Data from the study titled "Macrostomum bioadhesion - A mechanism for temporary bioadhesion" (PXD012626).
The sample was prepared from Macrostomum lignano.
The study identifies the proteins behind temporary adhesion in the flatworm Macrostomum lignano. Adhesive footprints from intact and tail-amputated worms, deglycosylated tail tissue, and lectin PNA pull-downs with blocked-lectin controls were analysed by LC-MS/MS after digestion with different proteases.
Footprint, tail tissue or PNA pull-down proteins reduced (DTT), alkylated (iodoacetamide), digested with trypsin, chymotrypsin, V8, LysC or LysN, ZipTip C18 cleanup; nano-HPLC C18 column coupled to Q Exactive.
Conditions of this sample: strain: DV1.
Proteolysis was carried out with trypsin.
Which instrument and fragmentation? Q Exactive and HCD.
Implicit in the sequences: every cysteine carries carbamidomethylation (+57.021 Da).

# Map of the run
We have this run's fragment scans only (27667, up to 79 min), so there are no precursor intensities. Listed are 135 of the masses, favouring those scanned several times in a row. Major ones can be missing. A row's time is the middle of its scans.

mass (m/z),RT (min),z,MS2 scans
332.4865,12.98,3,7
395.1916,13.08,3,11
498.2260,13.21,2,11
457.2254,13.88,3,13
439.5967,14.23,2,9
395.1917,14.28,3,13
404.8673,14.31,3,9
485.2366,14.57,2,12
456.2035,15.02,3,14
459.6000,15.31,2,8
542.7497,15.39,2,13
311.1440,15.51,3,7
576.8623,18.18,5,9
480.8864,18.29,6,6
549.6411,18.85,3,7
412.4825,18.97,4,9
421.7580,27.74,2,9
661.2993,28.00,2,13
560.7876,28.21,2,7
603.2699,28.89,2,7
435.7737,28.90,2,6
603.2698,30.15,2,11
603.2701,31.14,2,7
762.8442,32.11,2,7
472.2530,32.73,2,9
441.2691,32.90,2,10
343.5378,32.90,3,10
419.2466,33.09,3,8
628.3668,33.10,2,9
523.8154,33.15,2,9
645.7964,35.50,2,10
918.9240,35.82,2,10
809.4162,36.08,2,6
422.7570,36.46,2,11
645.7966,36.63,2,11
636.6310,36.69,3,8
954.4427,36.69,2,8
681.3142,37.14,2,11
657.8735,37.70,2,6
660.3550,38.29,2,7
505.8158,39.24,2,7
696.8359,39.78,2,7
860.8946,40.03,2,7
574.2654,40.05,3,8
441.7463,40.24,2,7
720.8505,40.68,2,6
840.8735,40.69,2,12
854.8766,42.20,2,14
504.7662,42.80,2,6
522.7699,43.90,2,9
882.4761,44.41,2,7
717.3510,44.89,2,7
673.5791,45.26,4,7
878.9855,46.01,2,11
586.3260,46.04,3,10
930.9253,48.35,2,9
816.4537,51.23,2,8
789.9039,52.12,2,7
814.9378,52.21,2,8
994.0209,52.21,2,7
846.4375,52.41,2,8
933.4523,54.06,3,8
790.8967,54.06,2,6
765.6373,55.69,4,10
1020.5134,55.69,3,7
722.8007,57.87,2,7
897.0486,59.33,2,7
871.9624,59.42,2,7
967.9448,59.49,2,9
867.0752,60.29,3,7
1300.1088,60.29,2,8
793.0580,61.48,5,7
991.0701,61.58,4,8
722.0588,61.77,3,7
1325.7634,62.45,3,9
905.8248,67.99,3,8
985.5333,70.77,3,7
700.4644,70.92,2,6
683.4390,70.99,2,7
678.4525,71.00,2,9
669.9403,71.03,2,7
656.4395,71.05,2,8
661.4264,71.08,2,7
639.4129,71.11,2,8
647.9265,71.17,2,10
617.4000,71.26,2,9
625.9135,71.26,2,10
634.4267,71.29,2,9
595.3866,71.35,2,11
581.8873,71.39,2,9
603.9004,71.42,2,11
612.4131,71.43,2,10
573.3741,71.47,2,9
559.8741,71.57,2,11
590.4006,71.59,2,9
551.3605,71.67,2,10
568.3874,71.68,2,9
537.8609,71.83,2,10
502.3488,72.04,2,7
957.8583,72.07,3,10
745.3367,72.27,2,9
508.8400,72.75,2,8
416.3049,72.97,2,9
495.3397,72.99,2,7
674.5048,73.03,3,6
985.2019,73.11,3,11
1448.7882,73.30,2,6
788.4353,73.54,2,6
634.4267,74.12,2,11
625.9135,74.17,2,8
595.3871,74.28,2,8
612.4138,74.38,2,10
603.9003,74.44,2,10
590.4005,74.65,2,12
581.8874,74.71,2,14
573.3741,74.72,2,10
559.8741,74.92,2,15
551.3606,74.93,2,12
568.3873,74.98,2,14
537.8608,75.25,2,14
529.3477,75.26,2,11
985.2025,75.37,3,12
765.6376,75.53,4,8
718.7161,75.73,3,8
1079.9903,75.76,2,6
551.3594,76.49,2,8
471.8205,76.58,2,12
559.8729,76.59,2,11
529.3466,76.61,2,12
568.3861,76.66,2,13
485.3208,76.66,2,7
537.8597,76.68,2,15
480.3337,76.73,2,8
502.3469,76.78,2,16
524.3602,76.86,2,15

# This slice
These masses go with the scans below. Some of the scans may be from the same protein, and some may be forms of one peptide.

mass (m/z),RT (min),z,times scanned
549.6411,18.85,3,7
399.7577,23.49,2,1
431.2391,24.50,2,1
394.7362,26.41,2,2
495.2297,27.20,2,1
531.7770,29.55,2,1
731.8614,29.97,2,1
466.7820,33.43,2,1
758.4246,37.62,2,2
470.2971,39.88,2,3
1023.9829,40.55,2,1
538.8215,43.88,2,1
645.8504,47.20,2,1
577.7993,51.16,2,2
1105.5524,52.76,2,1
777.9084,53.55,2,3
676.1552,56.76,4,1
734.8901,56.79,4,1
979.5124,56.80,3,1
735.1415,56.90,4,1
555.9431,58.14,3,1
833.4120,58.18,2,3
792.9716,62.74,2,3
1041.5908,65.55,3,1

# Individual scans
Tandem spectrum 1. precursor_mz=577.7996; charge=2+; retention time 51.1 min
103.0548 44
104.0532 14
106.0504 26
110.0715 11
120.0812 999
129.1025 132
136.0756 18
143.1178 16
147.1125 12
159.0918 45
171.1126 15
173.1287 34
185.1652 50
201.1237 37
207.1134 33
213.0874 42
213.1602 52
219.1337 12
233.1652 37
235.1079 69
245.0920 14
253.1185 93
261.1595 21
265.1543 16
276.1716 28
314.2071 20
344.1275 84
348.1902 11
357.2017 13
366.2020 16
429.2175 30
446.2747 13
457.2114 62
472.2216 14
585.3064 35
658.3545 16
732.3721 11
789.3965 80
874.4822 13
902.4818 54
Fragment matches:
imm(M): 104.05
y1: 106.05
imm(F): 120.08
a2: 143.12
b2: 171.11
internal PD: 213.09
internal LF-28: 233.17
y2-18: 235.11
y2: 253.12
internal LF: 261.16
internal FK: 276.17
internal PDM: 344.13
y3-18: 348.19
y3: 366.20
b4: 446.27
internal PDML: 457.21
internal KPDM: 472.22
b6: 658.35
b7: 789.40
a8: 874.48
b8: 902.48
Peptide matches:
1. LGFKPDMLFS (prob. 0.99)
From: cytochrome-b5 reductase (BOX15_Mlig009886g1, A0A267G7S3)

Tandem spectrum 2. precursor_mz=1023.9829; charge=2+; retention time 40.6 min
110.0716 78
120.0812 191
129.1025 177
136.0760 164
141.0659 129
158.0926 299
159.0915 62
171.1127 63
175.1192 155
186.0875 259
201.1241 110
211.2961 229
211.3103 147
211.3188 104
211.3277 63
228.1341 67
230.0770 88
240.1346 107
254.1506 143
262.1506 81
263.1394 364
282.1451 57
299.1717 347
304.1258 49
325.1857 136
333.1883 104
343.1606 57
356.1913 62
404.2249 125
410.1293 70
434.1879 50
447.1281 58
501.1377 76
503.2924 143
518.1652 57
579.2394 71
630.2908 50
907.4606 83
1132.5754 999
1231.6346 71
Fragment matches:
imm(F): 120.08
a2: 158.09
internal AV: 171.11
y1: 175.12
b2: 186.09
internal IN: 228.13
internal ND: 230.08
internal VPG: 254.15
y2: 262.15
b3-17: 282.15
b3: 299.17
internal AVPG: 325.19
y3: 333.19
internal IND: 343.16
y4: 404.22
internal NDGC: 447.13
y5: 503.29
y9: 907.46
y12: 1132.58
y13: 1231.63
Peptide matches:
1. NAINDGCAVPGAGAFEVAASR (prob. 0.99)
From: Methionine aminopeptidase 2 (A0A1I8FXI6)

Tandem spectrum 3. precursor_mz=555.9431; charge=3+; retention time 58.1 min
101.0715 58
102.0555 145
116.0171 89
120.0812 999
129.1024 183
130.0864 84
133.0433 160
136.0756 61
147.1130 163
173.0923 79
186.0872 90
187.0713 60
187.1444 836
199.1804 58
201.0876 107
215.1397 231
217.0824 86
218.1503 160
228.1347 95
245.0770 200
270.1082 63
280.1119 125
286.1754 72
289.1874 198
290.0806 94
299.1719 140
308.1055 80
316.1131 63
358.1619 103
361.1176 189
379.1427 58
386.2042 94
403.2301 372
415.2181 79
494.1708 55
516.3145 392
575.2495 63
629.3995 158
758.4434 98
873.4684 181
Fragment matches:
imm(E): 102.06
imm(F): 120.08
y1-18: 129.10
y1-17: 130.09
imm(C(cam)): 133.04
y1: 147.11
internal AE-28: 173.09
internal NA: 186.09
internal AD: 187.07
a2: 187.14
internal AE: 201.09
b2: 215.14
internal DE-28: 217.08
y2: 218.15
internal IN: 228.13
internal DE: 245.08
internal CF-28: 280.11
b3: 286.18
y3: 289.19
internal EC: 290.08
internal INA: 299.17
internal CF: 308.11
internal ADE: 316.11
internal DEL: 358.16
internal AEC: 361.12
internal CFA: 379.14
y4-17: 386.20
y4: 403.23
b4: 415.22
internal CFAD: 494.17
y5: 516.31
b5: 575.25
y6: 629.40
y7: 758.44
y8: 873.47
Peptide matches:
1. TIAECFADELINAAK (prob. 0.99)
From: Ribosomal_S7 domain-containing protein (A0A1I8GDL2)

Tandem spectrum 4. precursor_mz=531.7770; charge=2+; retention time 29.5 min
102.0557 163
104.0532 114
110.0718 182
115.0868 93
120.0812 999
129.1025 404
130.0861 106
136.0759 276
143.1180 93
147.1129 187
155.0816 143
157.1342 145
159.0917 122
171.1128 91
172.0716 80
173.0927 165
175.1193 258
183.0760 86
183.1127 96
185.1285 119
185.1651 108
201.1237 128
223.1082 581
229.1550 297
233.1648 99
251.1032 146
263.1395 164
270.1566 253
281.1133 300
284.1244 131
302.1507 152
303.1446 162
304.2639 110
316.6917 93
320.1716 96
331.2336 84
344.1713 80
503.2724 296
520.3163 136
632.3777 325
Fragment matches:
a1: 102.06
imm(F): 120.08
y1-18: 129.10
y1-17: 130.09
y1: 147.11
a2: 173.09
b2-18: 183.08
y2-17: 201.12
b3-18: 284.12
internal PGF: 302.15
y6^2+: 316.69
y3: 331.23
y6: 632.38
Peptide matches:
1. EATEPGFLAK (prob. 0.65)
2. another sequence or form (prob. 0.35)
From: Acetyltransferase component of pyruvate dehydrogenase complex (BOX15_Mlig022719g1, A0A267EWN1), if the peptide is right

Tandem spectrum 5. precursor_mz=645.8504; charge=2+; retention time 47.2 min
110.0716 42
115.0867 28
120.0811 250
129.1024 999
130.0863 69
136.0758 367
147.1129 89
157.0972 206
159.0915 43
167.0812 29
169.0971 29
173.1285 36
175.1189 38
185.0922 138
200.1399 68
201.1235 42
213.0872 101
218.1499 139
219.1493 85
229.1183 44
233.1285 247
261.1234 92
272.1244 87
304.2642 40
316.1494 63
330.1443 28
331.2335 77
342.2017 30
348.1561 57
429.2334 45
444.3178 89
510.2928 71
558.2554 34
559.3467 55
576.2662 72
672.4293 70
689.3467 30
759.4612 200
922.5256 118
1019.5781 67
Fragment matches:
a2: 129.10
y1-17: 130.09
imm(Y): 136.08
y1: 147.11
b2: 157.10
internal DP-28: 185.09
y2-18: 200.14
y2-17: 201.12
internal DP: 213.09
y2: 218.15
internal LD: 229.12
internal PY-28: 233.13
internal PY: 261.12
b3: 272.12
internal SLD: 316.15
internal PYS-18: 330.14
y3: 331.23
internal LDL: 342.20
internal PYS: 348.16
internal SLDL: 429.23
y4: 444.32
y9^2+: 510.29
y5: 559.35
internal PYSLD: 576.27
y6: 672.43
internal PYSLDL: 689.35
y7: 759.46
y8: 922.53
y9: 1019.58
Peptide matches:
1. GVDPYSLDLLAK (prob. 0.99)
From: Methionine aminopeptidase 2 (A0A1I8FXI6)

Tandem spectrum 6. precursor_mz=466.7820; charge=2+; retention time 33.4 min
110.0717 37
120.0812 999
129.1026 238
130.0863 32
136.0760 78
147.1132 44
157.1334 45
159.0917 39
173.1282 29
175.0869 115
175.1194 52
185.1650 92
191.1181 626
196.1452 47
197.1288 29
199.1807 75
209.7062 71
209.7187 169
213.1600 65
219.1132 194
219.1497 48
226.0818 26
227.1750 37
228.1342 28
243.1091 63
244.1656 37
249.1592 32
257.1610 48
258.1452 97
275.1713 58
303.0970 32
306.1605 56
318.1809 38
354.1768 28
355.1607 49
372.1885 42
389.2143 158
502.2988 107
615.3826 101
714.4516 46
Fragment matches:
imm(F): 120.08
y1-18: 129.10
y1-17: 130.09
y1: 147.11
internal VL-28: 185.17
a2: 191.12
internal LI-28: 199.18
internal VL: 213.16
b2: 219.11
internal LI: 227.18
internal IN: 228.13
internal NQ: 243.11
y2-18: 257.16
y2-17: 258.15
y2: 275.17
b3: 318.18
y3-17: 372.19
y3: 389.21
y4: 502.30
y5: 615.38
y6: 714.45
Peptide matches:
1. AFVLINQK (prob. 0.99)
From: Methionine aminopeptidase 2 (A0A1I8FXI6)

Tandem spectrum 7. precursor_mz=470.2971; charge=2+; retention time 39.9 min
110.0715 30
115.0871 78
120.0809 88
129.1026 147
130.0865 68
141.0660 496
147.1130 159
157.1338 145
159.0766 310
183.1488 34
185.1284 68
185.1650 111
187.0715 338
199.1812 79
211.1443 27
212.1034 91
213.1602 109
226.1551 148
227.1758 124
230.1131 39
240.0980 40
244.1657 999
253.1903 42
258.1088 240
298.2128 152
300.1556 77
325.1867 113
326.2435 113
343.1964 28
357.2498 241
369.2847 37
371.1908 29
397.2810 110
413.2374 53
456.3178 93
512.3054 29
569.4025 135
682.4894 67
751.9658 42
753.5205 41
Fragment matches:
y1-18: 129.10
y1-17: 130.09
y1: 147.11
internal AL-28: 157.13
a2: 159.08
internal LP-28: 183.15
internal AL: 185.13
internal LV-28: 185.17
b2: 187.07
internal LL-28: 199.18
internal LP: 211.14
internal LV: 213.16
y2-18: 226.16
internal LL: 227.18
a3: 230.11
b3-18: 240.10
y2: 244.17
b3: 258.11
internal ALL: 298.21
internal DAL: 300.16
internal LLV: 326.24
a4: 343.20
y3: 357.25
b4: 371.19
internal ALLV: 397.28
internal DALL: 413.24
y4: 456.32
y5: 569.40
y6: 682.49
y7: 753.52
Peptide matches:
1. ADALLVLPK (prob. 0.99)
From: Methionine aminopeptidase 2 (A0A1I8FXI6)

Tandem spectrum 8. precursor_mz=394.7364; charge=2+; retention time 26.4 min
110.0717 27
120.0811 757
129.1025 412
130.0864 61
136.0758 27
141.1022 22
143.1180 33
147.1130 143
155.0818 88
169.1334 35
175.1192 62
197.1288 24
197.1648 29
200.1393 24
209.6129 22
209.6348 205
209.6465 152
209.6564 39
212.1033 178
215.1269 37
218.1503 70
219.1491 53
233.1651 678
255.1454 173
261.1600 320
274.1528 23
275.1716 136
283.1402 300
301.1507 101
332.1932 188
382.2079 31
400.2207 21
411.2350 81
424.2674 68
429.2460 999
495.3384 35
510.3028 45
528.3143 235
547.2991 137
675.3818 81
Fragment matches:
imm(F): 120.08
y1-18: 129.10
y1-17: 130.09
y1: 147.11
internal PG: 155.08
internal VP-28: 169.13
internal VP: 197.13
y2-18: 200.14
internal PGG: 212.10
y5^2+: 215.13
y2: 218.15
a2: 233.17
b2: 261.16
y3: 275.17
internal PGGA: 283.14
y4: 332.19
y5: 429.25
y6: 528.31
y7: 675.38
Peptide matches:
1. IFVPGGAK (prob. 0.99)
From: Acetyltransferase component of pyruvate dehydrogenase complex (BOX15_Mlig022719g1, A0A267EWN1)

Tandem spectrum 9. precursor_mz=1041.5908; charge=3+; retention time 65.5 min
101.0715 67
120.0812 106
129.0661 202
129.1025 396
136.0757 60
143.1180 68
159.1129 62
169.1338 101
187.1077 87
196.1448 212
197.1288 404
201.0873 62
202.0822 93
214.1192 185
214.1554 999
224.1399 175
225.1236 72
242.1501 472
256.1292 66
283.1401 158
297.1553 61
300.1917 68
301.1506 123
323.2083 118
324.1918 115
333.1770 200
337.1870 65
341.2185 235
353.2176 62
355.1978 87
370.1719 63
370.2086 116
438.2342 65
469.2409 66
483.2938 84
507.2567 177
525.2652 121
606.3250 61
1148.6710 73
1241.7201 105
Fragment matches:
a1: 101.07
internal AG: 129.07
internal SV-28: 159.11
internal SV: 187.11
internal NS: 202.08
internal VN: 214.12
a2: 214.16
b2-18: 224.14
b2-17: 225.12
b2: 242.15
internal VNS-18: 283.14
internal SVI: 300.19
internal VNS: 301.15
b3-18: 323.21
b3-17: 324.19
y3: 333.18
b3: 341.22
b4-17: 438.23
b5-17: 525.27
y22^2+: 1148.67
y24^2+: 1241.72
Peptide matches:
1. QIVNSVSVIAAN[Deamidated]LLLVDEILRAGLSSLKGE (prob. 0.40)
2. another sequence or form (prob. 0.60)
From: Methionine aminopeptidase 2 (A0A1I8FXI6), if the peptide is right

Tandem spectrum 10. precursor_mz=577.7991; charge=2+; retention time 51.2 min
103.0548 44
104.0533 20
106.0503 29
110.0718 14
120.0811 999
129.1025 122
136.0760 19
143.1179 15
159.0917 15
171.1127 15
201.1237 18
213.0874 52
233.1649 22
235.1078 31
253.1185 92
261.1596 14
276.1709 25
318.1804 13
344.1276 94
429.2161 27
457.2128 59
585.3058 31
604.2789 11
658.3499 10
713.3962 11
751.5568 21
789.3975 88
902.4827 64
Same precursor as scan 1 and at about the same time. Shared peaks include that scan's b2, b6, b7, b8, y1 and y2.
Fragment matches:
imm(M): 104.05
y1: 106.05
imm(F): 120.08
a2: 143.12
b2: 171.11
internal PD: 213.09
internal LF-28: 233.16
y2-18: 235.11
y2: 253.12
internal LF: 261.16
internal FK: 276.17
b3: 318.18
internal PDM: 344.13
internal PDML: 457.21
internal PDMLF: 604.28
b6: 658.35
b7: 789.40
b8: 902.48
Peptide matches:
1. LGFKPDMLFS (prob. 0.99)
From: cytochrome-b5 reductase (BOX15_Mlig009886g1, A0A267G7S3)

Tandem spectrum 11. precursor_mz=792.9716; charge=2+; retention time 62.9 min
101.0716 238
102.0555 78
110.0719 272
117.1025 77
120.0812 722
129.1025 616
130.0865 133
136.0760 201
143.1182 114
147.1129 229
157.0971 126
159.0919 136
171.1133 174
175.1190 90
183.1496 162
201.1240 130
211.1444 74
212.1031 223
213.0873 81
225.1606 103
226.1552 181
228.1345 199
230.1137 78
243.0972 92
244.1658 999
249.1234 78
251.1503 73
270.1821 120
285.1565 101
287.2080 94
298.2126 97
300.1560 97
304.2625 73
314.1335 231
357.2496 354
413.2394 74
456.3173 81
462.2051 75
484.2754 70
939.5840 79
Compared with scan 7, the neutral mass is about 645.35 Da heavier. Shared peaks include scan 7's y1, y2, y3 and y4.
Fragment matches:
imm(Q): 101.07
imm(F): 120.08
y1-18: 129.10
y1-17: 130.09
a2: 143.12
y1: 147.11
internal GV: 157.10
b2: 171.11
internal LP-28: 183.15
internal LP: 211.14
internal QT-18: 212.10
y2-18: 226.16
internal VQ: 228.13
internal QT: 230.11
y2: 244.17
internal TF: 249.12
b3: 270.18
internal GVQ: 285.16
internal ALL: 298.21
internal DAL: 300.16
y3: 357.25
internal DALL: 413.24
y4: 456.32
y9: 939.58
Peptide matches:
1. LGVQTFADALLVLPK (prob. 0.99)
From: Methionine aminopeptidase 2 (A0A1I8FXI6)

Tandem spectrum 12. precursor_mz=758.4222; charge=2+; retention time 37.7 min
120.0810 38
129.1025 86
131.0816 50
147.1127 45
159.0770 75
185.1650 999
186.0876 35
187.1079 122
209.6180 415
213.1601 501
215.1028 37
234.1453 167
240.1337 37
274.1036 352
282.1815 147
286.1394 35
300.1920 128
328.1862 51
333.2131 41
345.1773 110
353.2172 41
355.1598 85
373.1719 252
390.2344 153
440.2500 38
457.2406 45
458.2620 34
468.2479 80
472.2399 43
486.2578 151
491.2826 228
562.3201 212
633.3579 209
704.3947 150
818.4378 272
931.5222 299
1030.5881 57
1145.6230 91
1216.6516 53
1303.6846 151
Fragment matches:
y1-18: 129.10
internal SA-28: 131.08
y1: 147.11
internal SA: 159.08
a2: 185.17
internal NA: 186.09
internal VS: 187.11
b2: 213.16
internal DV: 215.10
y2: 234.15
internal SAD: 274.10
b3-18: 282.18
internal ADV: 286.14
b3: 300.19
internal DVL: 328.19
y3: 333.21
internal TGVS: 345.18
b4-18: 353.22
internal VSAD: 373.17
y4: 390.23
a5: 458.26
b5-18: 468.25
b5: 486.26
y5: 491.28
y6: 562.32
y7: 633.36
y8: 704.39
y9: 818.44
y10: 931.52
y11: 1030.59
y12: 1145.62
y13: 1216.65
y14: 1303.68
Peptide matches:
1. IVSADVLNAAATGVSK (prob. 0.99)
From: Acetyltransferase component of pyruvate dehydrogenase complex (BOX15_Mlig022719g1, A0A267EWN1)

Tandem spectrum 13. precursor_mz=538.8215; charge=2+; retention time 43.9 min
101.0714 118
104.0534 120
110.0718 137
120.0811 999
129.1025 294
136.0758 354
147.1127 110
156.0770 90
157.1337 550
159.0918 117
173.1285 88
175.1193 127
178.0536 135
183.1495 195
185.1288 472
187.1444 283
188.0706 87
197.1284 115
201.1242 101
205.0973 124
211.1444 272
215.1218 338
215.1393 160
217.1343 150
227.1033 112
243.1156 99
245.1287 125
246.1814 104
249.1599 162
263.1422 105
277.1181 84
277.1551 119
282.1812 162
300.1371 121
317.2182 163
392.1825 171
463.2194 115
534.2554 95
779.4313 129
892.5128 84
Fragment matches:
y1-18: 129.10
imm(Y): 136.08
y1: 147.11
a2: 157.13
b2: 185.13
y2: 246.18
y3: 317.22
internal DYI: 392.18
internal LADY: 463.22
y7: 779.43
y8: 892.51
Peptide matches:
1. IALADYIAVK (prob. 0.99)
From: Ribosomal_S7 domain-containing protein (A0A1I8GDL2)

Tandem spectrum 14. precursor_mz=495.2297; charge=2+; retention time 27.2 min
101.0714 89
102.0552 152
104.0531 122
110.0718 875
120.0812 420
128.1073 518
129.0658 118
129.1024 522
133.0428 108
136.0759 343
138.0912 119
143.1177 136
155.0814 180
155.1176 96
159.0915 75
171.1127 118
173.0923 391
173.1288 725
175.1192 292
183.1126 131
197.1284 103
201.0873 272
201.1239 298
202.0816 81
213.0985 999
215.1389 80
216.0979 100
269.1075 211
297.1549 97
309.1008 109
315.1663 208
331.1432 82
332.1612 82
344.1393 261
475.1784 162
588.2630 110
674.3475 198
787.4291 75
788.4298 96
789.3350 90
Fragment matches:
imm(M): 104.05
imm(H): 110.07
a2: 173.13
b2-18: 183.11
b2: 201.12
internal NS: 202.08
y2: 213.10
internal TN: 216.10
internal MH: 269.11
b3-18: 297.15
b3: 315.17
internal SLM: 332.16
y3: 344.14
y4: 475.18
y5: 588.26
y7: 789.34
Peptide matches:
1. VTNSLMMHG (prob. 0.99)
From: Ribosomal_S7 domain-containing protein (A0A1I8GDL2)

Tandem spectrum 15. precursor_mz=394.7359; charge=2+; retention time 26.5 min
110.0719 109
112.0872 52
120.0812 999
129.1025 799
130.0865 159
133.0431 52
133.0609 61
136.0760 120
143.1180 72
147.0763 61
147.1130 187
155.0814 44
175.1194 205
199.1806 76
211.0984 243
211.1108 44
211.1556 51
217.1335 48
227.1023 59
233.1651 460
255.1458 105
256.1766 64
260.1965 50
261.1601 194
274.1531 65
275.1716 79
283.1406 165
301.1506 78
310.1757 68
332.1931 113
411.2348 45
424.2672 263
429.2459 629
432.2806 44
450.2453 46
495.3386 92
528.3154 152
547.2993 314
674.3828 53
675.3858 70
Same precursor as scan 8 and at about the same time. The peaks in common include that scan's b2, y1, y3, y4, y5, y6 and y7.
Fragment matches:
imm(F): 120.08
y1-18: 129.10
y1-17: 130.09
y1: 147.11
internal PG: 155.08
a2: 233.17
b2: 261.16
y3: 275.17
internal PGGA: 283.14
y4: 332.19
y5: 429.25
y6: 528.32
y7: 675.39
Peptide matches:
1. IFVPGGAK (prob. 0.99)
From: Acetyltransferase component of pyruvate dehydrogenase complex (BOX15_Mlig022719g1, A0A267EWN1)

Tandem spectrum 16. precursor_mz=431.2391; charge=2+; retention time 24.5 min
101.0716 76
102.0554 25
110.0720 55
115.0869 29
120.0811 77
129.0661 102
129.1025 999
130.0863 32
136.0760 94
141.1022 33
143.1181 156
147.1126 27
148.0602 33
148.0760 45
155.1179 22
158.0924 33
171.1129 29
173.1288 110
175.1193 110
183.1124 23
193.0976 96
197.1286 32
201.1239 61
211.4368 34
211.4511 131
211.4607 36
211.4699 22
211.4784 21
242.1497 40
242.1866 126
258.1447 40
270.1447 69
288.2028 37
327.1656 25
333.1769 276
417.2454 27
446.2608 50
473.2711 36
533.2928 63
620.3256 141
Fragment matches:
a2: 101.07
imm(E): 102.06
b2: 129.07
y1: 148.06
b3: 242.15
y5-18^2+: 258.14
y3: 333.18
y4: 446.26
y5: 533.29
y6: 620.33
Peptide matches:
1. AGLSSLKGE (prob. 0.99)
From: Methionine aminopeptidase 2 (A0A1I8FXI6)

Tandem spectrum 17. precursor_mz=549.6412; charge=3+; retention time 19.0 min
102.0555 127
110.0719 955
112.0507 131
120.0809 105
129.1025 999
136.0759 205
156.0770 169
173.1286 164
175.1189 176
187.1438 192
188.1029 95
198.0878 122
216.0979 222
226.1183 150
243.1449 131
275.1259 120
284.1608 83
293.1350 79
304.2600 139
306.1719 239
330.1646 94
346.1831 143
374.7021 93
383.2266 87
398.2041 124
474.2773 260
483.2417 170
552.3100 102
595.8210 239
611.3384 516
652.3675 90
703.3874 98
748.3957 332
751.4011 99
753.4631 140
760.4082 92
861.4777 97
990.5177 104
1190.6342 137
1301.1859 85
Fragment matches: no assignments
Peptide matches: no confident match

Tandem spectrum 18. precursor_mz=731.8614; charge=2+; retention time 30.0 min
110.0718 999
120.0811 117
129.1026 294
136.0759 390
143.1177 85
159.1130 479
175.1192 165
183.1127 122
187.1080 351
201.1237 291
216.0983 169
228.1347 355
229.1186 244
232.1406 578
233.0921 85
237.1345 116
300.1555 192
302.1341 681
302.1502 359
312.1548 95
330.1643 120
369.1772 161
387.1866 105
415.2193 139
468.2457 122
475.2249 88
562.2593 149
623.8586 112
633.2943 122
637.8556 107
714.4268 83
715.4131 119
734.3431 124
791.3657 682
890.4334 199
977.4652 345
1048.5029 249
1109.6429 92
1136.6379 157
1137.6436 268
Fragment matches:
a2: 159.11
y1: 175.12
b2: 187.11
internal DL-28: 201.12
internal ASG: 216.10
internal DL: 229.12
y2: 232.14
internal DLA: 300.16
b3: 302.13
internal DLAS: 387.19
b4: 415.22
b5-18: 468.25
y5: 475.22
y6: 562.26
y7: 633.29
y8: 734.34
y9: 791.37
y10: 890.43
y11: 977.47
y12: 1048.50
Peptide matches:
1. SVDLASVGTASGADGR (prob. 0.99)
From: Acetyltransferase component of pyruvate dehydrogenase complex (BOX15_Mlig022719g1, A0A267EWN1)

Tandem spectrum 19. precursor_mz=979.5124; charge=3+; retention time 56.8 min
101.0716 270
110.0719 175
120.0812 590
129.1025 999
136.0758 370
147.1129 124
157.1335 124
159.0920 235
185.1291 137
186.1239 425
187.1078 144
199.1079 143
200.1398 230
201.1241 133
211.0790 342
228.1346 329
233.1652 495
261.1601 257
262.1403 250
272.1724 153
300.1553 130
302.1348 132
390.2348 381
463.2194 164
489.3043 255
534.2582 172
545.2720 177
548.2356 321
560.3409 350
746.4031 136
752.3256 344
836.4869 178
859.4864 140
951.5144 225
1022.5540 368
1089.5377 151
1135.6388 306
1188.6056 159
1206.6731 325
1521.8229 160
Fragment matches:
imm(Q): 101.07
imm(F): 120.08
y1-18: 129.10
imm(Y): 136.08
y1: 147.11
internal IA-28: 157.13
imm(W): 159.09
internal IA: 185.13
internal GK: 186.12
y3-17^2+: 187.11
internal NL-28: 200.14
internal NL: 228.13
a2: 233.17
b2: 261.16
y2: 262.14
internal DIA: 300.16
internal VSD: 302.13
y3: 390.23
internal LADY: 463.22
y4: 489.30
b9^2+: 545.27
y5: 560.34
b6: 746.40
y7: 836.49
b7: 859.49
y8: 951.51
y9: 1022.55
b9: 1089.54
y10: 1135.64
b10: 1188.61
y11: 1206.67
y14: 1521.82
Peptide matches:
1. LFGKWNLDDVQVSDIALADYIAVKDK (prob. 0.90)
From: Ribosomal_S7 domain-containing protein (A0A1I8GDL2)

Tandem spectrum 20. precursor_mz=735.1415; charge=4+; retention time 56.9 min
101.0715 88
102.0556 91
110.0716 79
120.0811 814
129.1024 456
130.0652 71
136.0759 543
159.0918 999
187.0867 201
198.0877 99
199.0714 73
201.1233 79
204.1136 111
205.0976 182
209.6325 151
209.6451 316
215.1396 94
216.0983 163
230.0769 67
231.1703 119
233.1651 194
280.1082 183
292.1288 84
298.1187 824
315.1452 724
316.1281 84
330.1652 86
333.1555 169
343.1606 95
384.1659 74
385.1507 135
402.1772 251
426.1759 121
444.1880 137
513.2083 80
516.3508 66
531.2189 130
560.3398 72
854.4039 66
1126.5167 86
Fragment matches:
imm(Q): 101.07
imm(F): 120.08
y1-18: 129.10
imm(Y): 136.08
imm(W): 159.09
a2: 233.17
internal NLD: 343.16
y5: 560.34
Peptide matches:
1. LFGKWNLDDVQVSDIALADYIAVKDK picked at isotope +1 (prob. 0.35)
2. another sequence or form (prob. 0.65)
From: Ribosomal_S7 domain-containing protein (A0A1I8GDL2), if the peptide is right

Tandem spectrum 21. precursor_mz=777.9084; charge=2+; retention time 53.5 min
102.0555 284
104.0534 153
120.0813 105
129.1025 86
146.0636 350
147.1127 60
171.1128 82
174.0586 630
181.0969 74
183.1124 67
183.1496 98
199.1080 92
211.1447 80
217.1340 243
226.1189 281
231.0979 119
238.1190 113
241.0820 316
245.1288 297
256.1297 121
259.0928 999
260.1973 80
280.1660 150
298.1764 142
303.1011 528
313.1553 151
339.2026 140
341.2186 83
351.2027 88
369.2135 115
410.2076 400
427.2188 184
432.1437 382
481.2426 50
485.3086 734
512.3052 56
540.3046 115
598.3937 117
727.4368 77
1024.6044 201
Fragment matches:
imm(E): 102.06
imm(M): 104.05
y1-18: 129.10
a1: 146.06
y1: 147.11
b1: 174.06
y2: 260.20
internal VPT-18: 280.17
internal VPT: 298.18
b2: 303.10
internal LPQ: 339.20
internal EVPT: 427.22
b3: 432.14
y4: 485.31
internal PTVEL: 540.30
y5: 598.39
y6: 727.44
y9: 1024.60
Peptide matches:
1. [Acetyl]-MEEVPTVELPQIK (prob. 0.99)
From: Ribosomal_S7 domain-containing protein (A0A1I8GDL2)

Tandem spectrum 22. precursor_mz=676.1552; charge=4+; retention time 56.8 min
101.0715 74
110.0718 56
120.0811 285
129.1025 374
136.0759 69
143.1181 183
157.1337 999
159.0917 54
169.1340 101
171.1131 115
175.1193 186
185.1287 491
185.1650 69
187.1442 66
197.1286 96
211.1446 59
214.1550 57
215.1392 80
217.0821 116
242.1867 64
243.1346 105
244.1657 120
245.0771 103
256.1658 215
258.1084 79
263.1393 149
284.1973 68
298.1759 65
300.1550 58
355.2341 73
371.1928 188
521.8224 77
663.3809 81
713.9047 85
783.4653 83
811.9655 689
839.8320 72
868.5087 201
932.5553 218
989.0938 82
Fragment matches:
imm(Q): 101.07
internal AV-28: 143.12
a2: 157.13
internal PV-28: 169.13
internal AV: 171.11
y1: 175.12
b2: 185.13
internal PV: 197.13
internal IP: 211.14
internal LE-28: 215.14
internal IK: 242.19
internal LE: 243.13
b3: 256.17
internal EQ: 258.11
internal LAV: 284.20
internal PVT: 298.18
b4: 355.23
internal LEQ: 371.19
y9^2+: 521.82
y12^2+: 663.38
y13^2+: 713.90
y15^2+: 811.97
y23^3+: 839.83
y16^2+: 868.51
y17^2+: 932.56
y18^2+: 989.09
Peptide matches:
1. ALAVLEQIKIPVTPADRDLLLSVAR (prob. 0.90)
From: Methionine aminopeptidase 2 (A0A1I8FXI6)

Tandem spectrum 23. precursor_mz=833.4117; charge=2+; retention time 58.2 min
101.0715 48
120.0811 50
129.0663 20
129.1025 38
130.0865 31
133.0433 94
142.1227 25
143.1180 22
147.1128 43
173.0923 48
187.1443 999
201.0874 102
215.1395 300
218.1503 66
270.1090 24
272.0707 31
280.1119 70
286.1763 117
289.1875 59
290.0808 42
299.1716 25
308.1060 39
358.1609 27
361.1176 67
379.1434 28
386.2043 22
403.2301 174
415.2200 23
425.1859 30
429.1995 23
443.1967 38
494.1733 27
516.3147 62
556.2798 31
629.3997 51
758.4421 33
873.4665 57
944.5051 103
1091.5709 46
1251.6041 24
The same neutral mass as scan 3, in a different charge state and at about the same time. Shared peaks include that scan's y1, y2, y3, y4, y5, y6, y7 and y8.
Fragment matches:
imm(F): 120.08
y1-18: 129.10
y1-17: 130.09
imm(C(cam)): 133.04
y1: 147.11
internal AE-28: 173.09
a2: 187.14
internal AE: 201.09
b2: 215.14
y2: 218.15
internal EC-18: 272.07
internal CF-28: 280.11
b3: 286.18
y3: 289.19
internal EC: 290.08
internal INA: 299.17
internal CF: 308.11
internal DEL: 358.16
internal AEC: 361.12
internal CFA: 379.14
y4-17: 386.20
y4: 403.23
b4: 415.22
internal ADEL: 429.20
internal CFAD: 494.17
y5: 516.31
y6: 629.40
y7: 758.44
y8: 873.47
y9: 944.51
y10: 1091.57
y11: 1251.60
Peptide matches:
1. TIAECFADELINAAK (prob. 0.99)
From: Ribosomal_S7 domain-containing protein (A0A1I8GDL2)

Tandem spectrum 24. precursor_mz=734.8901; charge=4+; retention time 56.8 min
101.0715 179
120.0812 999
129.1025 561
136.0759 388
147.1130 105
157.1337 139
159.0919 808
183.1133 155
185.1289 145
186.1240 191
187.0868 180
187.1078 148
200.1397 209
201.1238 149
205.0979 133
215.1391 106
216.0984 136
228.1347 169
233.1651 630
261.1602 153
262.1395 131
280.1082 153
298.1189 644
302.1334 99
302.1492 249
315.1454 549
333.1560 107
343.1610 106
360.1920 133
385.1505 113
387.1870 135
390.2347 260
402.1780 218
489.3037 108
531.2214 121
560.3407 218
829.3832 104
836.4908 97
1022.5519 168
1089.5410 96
The same neutral mass as scan 19, at another charge and at about the same time. Recurring here: scan 19's b9, y1, y2, y3, y4, y5, y7 and y9.
Fragment matches:
imm(Q): 101.07
imm(F): 120.08
y1-18: 129.10
imm(Y): 136.08
y1: 147.11
internal IA-28: 157.13
imm(W): 159.09
internal IA: 185.13
internal GK: 186.12
y3-17^2+: 187.11
internal NL-28: 200.14
internal FG: 205.10
internal NL: 228.13
a2: 233.17
b2: 261.16
y2: 262.14
internal VSD: 302.13
internal NLD: 343.16
internal SDIA: 387.19
y3: 390.23
y4: 489.30
y5: 560.34
y7: 836.49
y9: 1022.55
b9: 1089.54
Peptide matches:
1. LFGKWNLDDVQVSDIALADYIAVKDK (prob. 0.90)
From: Ribosomal_S7 domain-containing protein (A0A1I8GDL2)

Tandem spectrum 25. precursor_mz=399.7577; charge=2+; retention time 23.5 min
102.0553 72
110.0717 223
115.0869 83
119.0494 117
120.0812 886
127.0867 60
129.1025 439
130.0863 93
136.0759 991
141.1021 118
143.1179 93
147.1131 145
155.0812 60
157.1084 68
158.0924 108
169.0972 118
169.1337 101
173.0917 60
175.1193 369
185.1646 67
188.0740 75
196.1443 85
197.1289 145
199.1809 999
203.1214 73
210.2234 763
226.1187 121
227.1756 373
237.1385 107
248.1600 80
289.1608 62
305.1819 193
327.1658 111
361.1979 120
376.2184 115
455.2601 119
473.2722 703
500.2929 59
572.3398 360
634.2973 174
Fragment matches:
y1-18: 129.10
y1-17: 130.09
y1: 147.11
a2: 199.18
internal PAG: 226.12
b2: 227.18
y5^2+: 237.14
y2: 248.16
y3: 305.18
internal PAGT: 327.17
y4: 376.22
y5-18: 455.26
y5: 473.27
y6: 572.34
Peptide matches:
1. IIVPAGTK (prob. 0.99)
From: Acetyltransferase component of pyruvate dehydrogenase complex (BOX15_Mlig022719g1, A0A267EWN1)

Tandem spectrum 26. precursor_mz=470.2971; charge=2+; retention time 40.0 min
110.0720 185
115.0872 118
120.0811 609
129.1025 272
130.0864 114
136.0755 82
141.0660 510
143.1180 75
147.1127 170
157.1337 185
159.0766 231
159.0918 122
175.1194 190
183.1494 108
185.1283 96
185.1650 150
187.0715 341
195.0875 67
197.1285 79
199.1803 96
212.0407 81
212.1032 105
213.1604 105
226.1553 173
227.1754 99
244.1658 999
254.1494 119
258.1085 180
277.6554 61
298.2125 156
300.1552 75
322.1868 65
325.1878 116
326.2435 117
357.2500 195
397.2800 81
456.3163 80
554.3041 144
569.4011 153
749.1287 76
Same precursor as scan 7 and at about the same time. Shared peaks include scan 7's b2, b3, y1, y2, y3, y4 and y5.
Fragment matches:
y1-18: 129.10
y1-17: 130.09
y1: 147.11
a2: 159.08
b2: 187.07
y2-18: 226.16
y2: 244.17
b3: 258.11
internal ALL: 298.21
internal DAL: 300.16
internal LLV: 326.24
y3: 357.25
internal ALLV: 397.28
y4: 456.32
y5: 569.40
Peptide matches:
1. ADALLVLPK (prob. 0.99)
From: Methionine aminopeptidase 2 (A0A1I8FXI6)

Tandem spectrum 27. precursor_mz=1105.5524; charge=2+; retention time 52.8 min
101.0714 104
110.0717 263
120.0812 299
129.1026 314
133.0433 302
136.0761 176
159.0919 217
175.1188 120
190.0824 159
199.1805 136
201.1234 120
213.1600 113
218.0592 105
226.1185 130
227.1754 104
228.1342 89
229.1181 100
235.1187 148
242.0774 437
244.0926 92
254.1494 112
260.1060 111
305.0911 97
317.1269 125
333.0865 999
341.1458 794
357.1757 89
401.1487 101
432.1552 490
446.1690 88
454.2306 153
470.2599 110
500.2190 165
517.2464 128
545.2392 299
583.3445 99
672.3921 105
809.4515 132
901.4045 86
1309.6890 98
Fragment matches:
imm(Q): 101.07
imm(H): 110.07
imm(C(cam)): 133.04
a3: 305.09
internal GCV: 317.13
b3: 333.09
internal LNE: 357.18
b4: 432.16
internal LLNE: 470.26
a5: 517.25
b5: 545.24
internal PTASLI: 583.34
y7: 672.39
y8: 809.45
b8: 901.40
y12: 1309.69
Peptide matches:
1. DGCVLLNEMQIQHPTASLIA (prob. 0.90)
From: Methionine aminopeptidase 2 (A0A1I8FXI6)

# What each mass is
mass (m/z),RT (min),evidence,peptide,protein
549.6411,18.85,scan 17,unknown,-
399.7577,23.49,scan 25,IIVPAGTK,Acetyltransferase component of pyruvate dehydrogenase complex (A0A267EWN1)
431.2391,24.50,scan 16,AGLSSLKGE,Methionine aminopeptidase 2 (A0A1I8FXI6)
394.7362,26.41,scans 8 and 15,IFVPGGAK,Acetyltransferase component of pyruvate dehydrogenase complex (A0A267EWN1)
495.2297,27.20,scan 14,VTNSLMMHG,Ribosomal_S7 domain-containing protein (A0A1I8GDL2)
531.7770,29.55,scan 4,EATEPGFLAK (uncertain),"Acetyltransferase component of pyruvate dehydrogenase complex (A0A267EWN1), if the peptide is right"
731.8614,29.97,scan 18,SVDLASVGTASGADGR,Acetyltransferase component of pyruvate dehydrogenase complex (A0A267EWN1)
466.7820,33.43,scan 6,AFVLINQK,Methionine aminopeptidase 2 (A0A1I8FXI6)
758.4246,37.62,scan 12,IVSADVLNAAATGVSK,Acetyltransferase component of pyruvate dehydrogenase complex (A0A267EWN1)
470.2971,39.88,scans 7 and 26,ADALLVLPK,Methionine aminopeptidase 2 (A0A1I8FXI6)
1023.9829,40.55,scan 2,NAINDGCAVPGAGAFEVAASR,Methionine aminopeptidase 2 (A0A1I8FXI6)
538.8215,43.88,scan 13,IALADYIAVK,Ribosomal_S7 domain-containing protein (A0A1I8GDL2)
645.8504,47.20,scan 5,GVDPYSLDLLAK,Methionine aminopeptidase 2 (A0A1I8FXI6)
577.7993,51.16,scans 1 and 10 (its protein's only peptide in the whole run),LGFKPDMLFS,cytochrome-b5 reductase (A0A267G7S3) (rests on one peptide)
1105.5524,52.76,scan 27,DGCVLLNEMQIQHPTASLIA,Methionine aminopeptidase 2 (A0A1I8FXI6)
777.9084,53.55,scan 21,[Acetyl]-MEEVPTVELPQIK,Ribosomal_S7 domain-containing protein (A0A1I8GDL2)
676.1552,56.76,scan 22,ALAVLEQIKIPVTPADRDLLLSVAR,Methionine aminopeptidase 2 (A0A1I8FXI6)
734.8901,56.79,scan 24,LFGKWNLDDVQVSDIALADYIAVKDK,Ribosomal_S7 domain-containing protein (A0A1I8GDL2)
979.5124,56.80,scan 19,LFGKWNLDDVQVSDIALADYIAVKDK,Ribosomal_S7 domain-containing protein (A0A1I8GDL2)
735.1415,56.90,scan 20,LFGKWNLDDVQVSDIALADYIAVKDK picked at isotope +1 (only a guess),"Ribosomal_S7 domain-containing protein (A0A1I8GDL2), if the peptide is right"
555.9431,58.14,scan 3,TIAECFADELINAAK,Ribosomal_S7 domain-containing protein (A0A1I8GDL2)
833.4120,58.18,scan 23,TIAECFADELINAAK,Ribosomal_S7 domain-containing protein (A0A1I8GDL2)
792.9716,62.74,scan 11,LGVQTFADALLVLPK,Methionine aminopeptidase 2 (A0A1I8FXI6)
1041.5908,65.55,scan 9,QIVNSVSVIAAN[Deamidated]LLLVDEILRAGLSSLKGE (only a guess),"Methionine aminopeptidase 2 (A0A1I8FXI6), if the peptide is right"

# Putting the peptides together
- Scans 2, 5, 6, 7, 11, 16, 22, 26 and 27: 8 peptides of Methionine aminopeptidase 2 (A0A1I8FXI6). These scans cover residues 519-538, 590-614, 751-770, 863-883, 898-912 and 988-996 of its 996 residues. Scan 9 may belong here too.
- Scans 3, 13, 14, 19, 21, 23 and 24: 5 peptides of Ribosomal_S7 domain-containing protein (A0A1I8GDL2). These scans cover residues 1-39, 67-75 and 163-177 of its 395 residues. Scan 20 may belong here too.
- Scans 8, 12, 15, 18 and 25: 4 peptides of Acetyltransferase component of pyruvate dehydrogenase complex (BOX15_Mlig022719g1, A0A267EWN1). These scans cover residues 149-156, 283-290 and 373-404 of its 655 residues. Scan 4 may belong here too.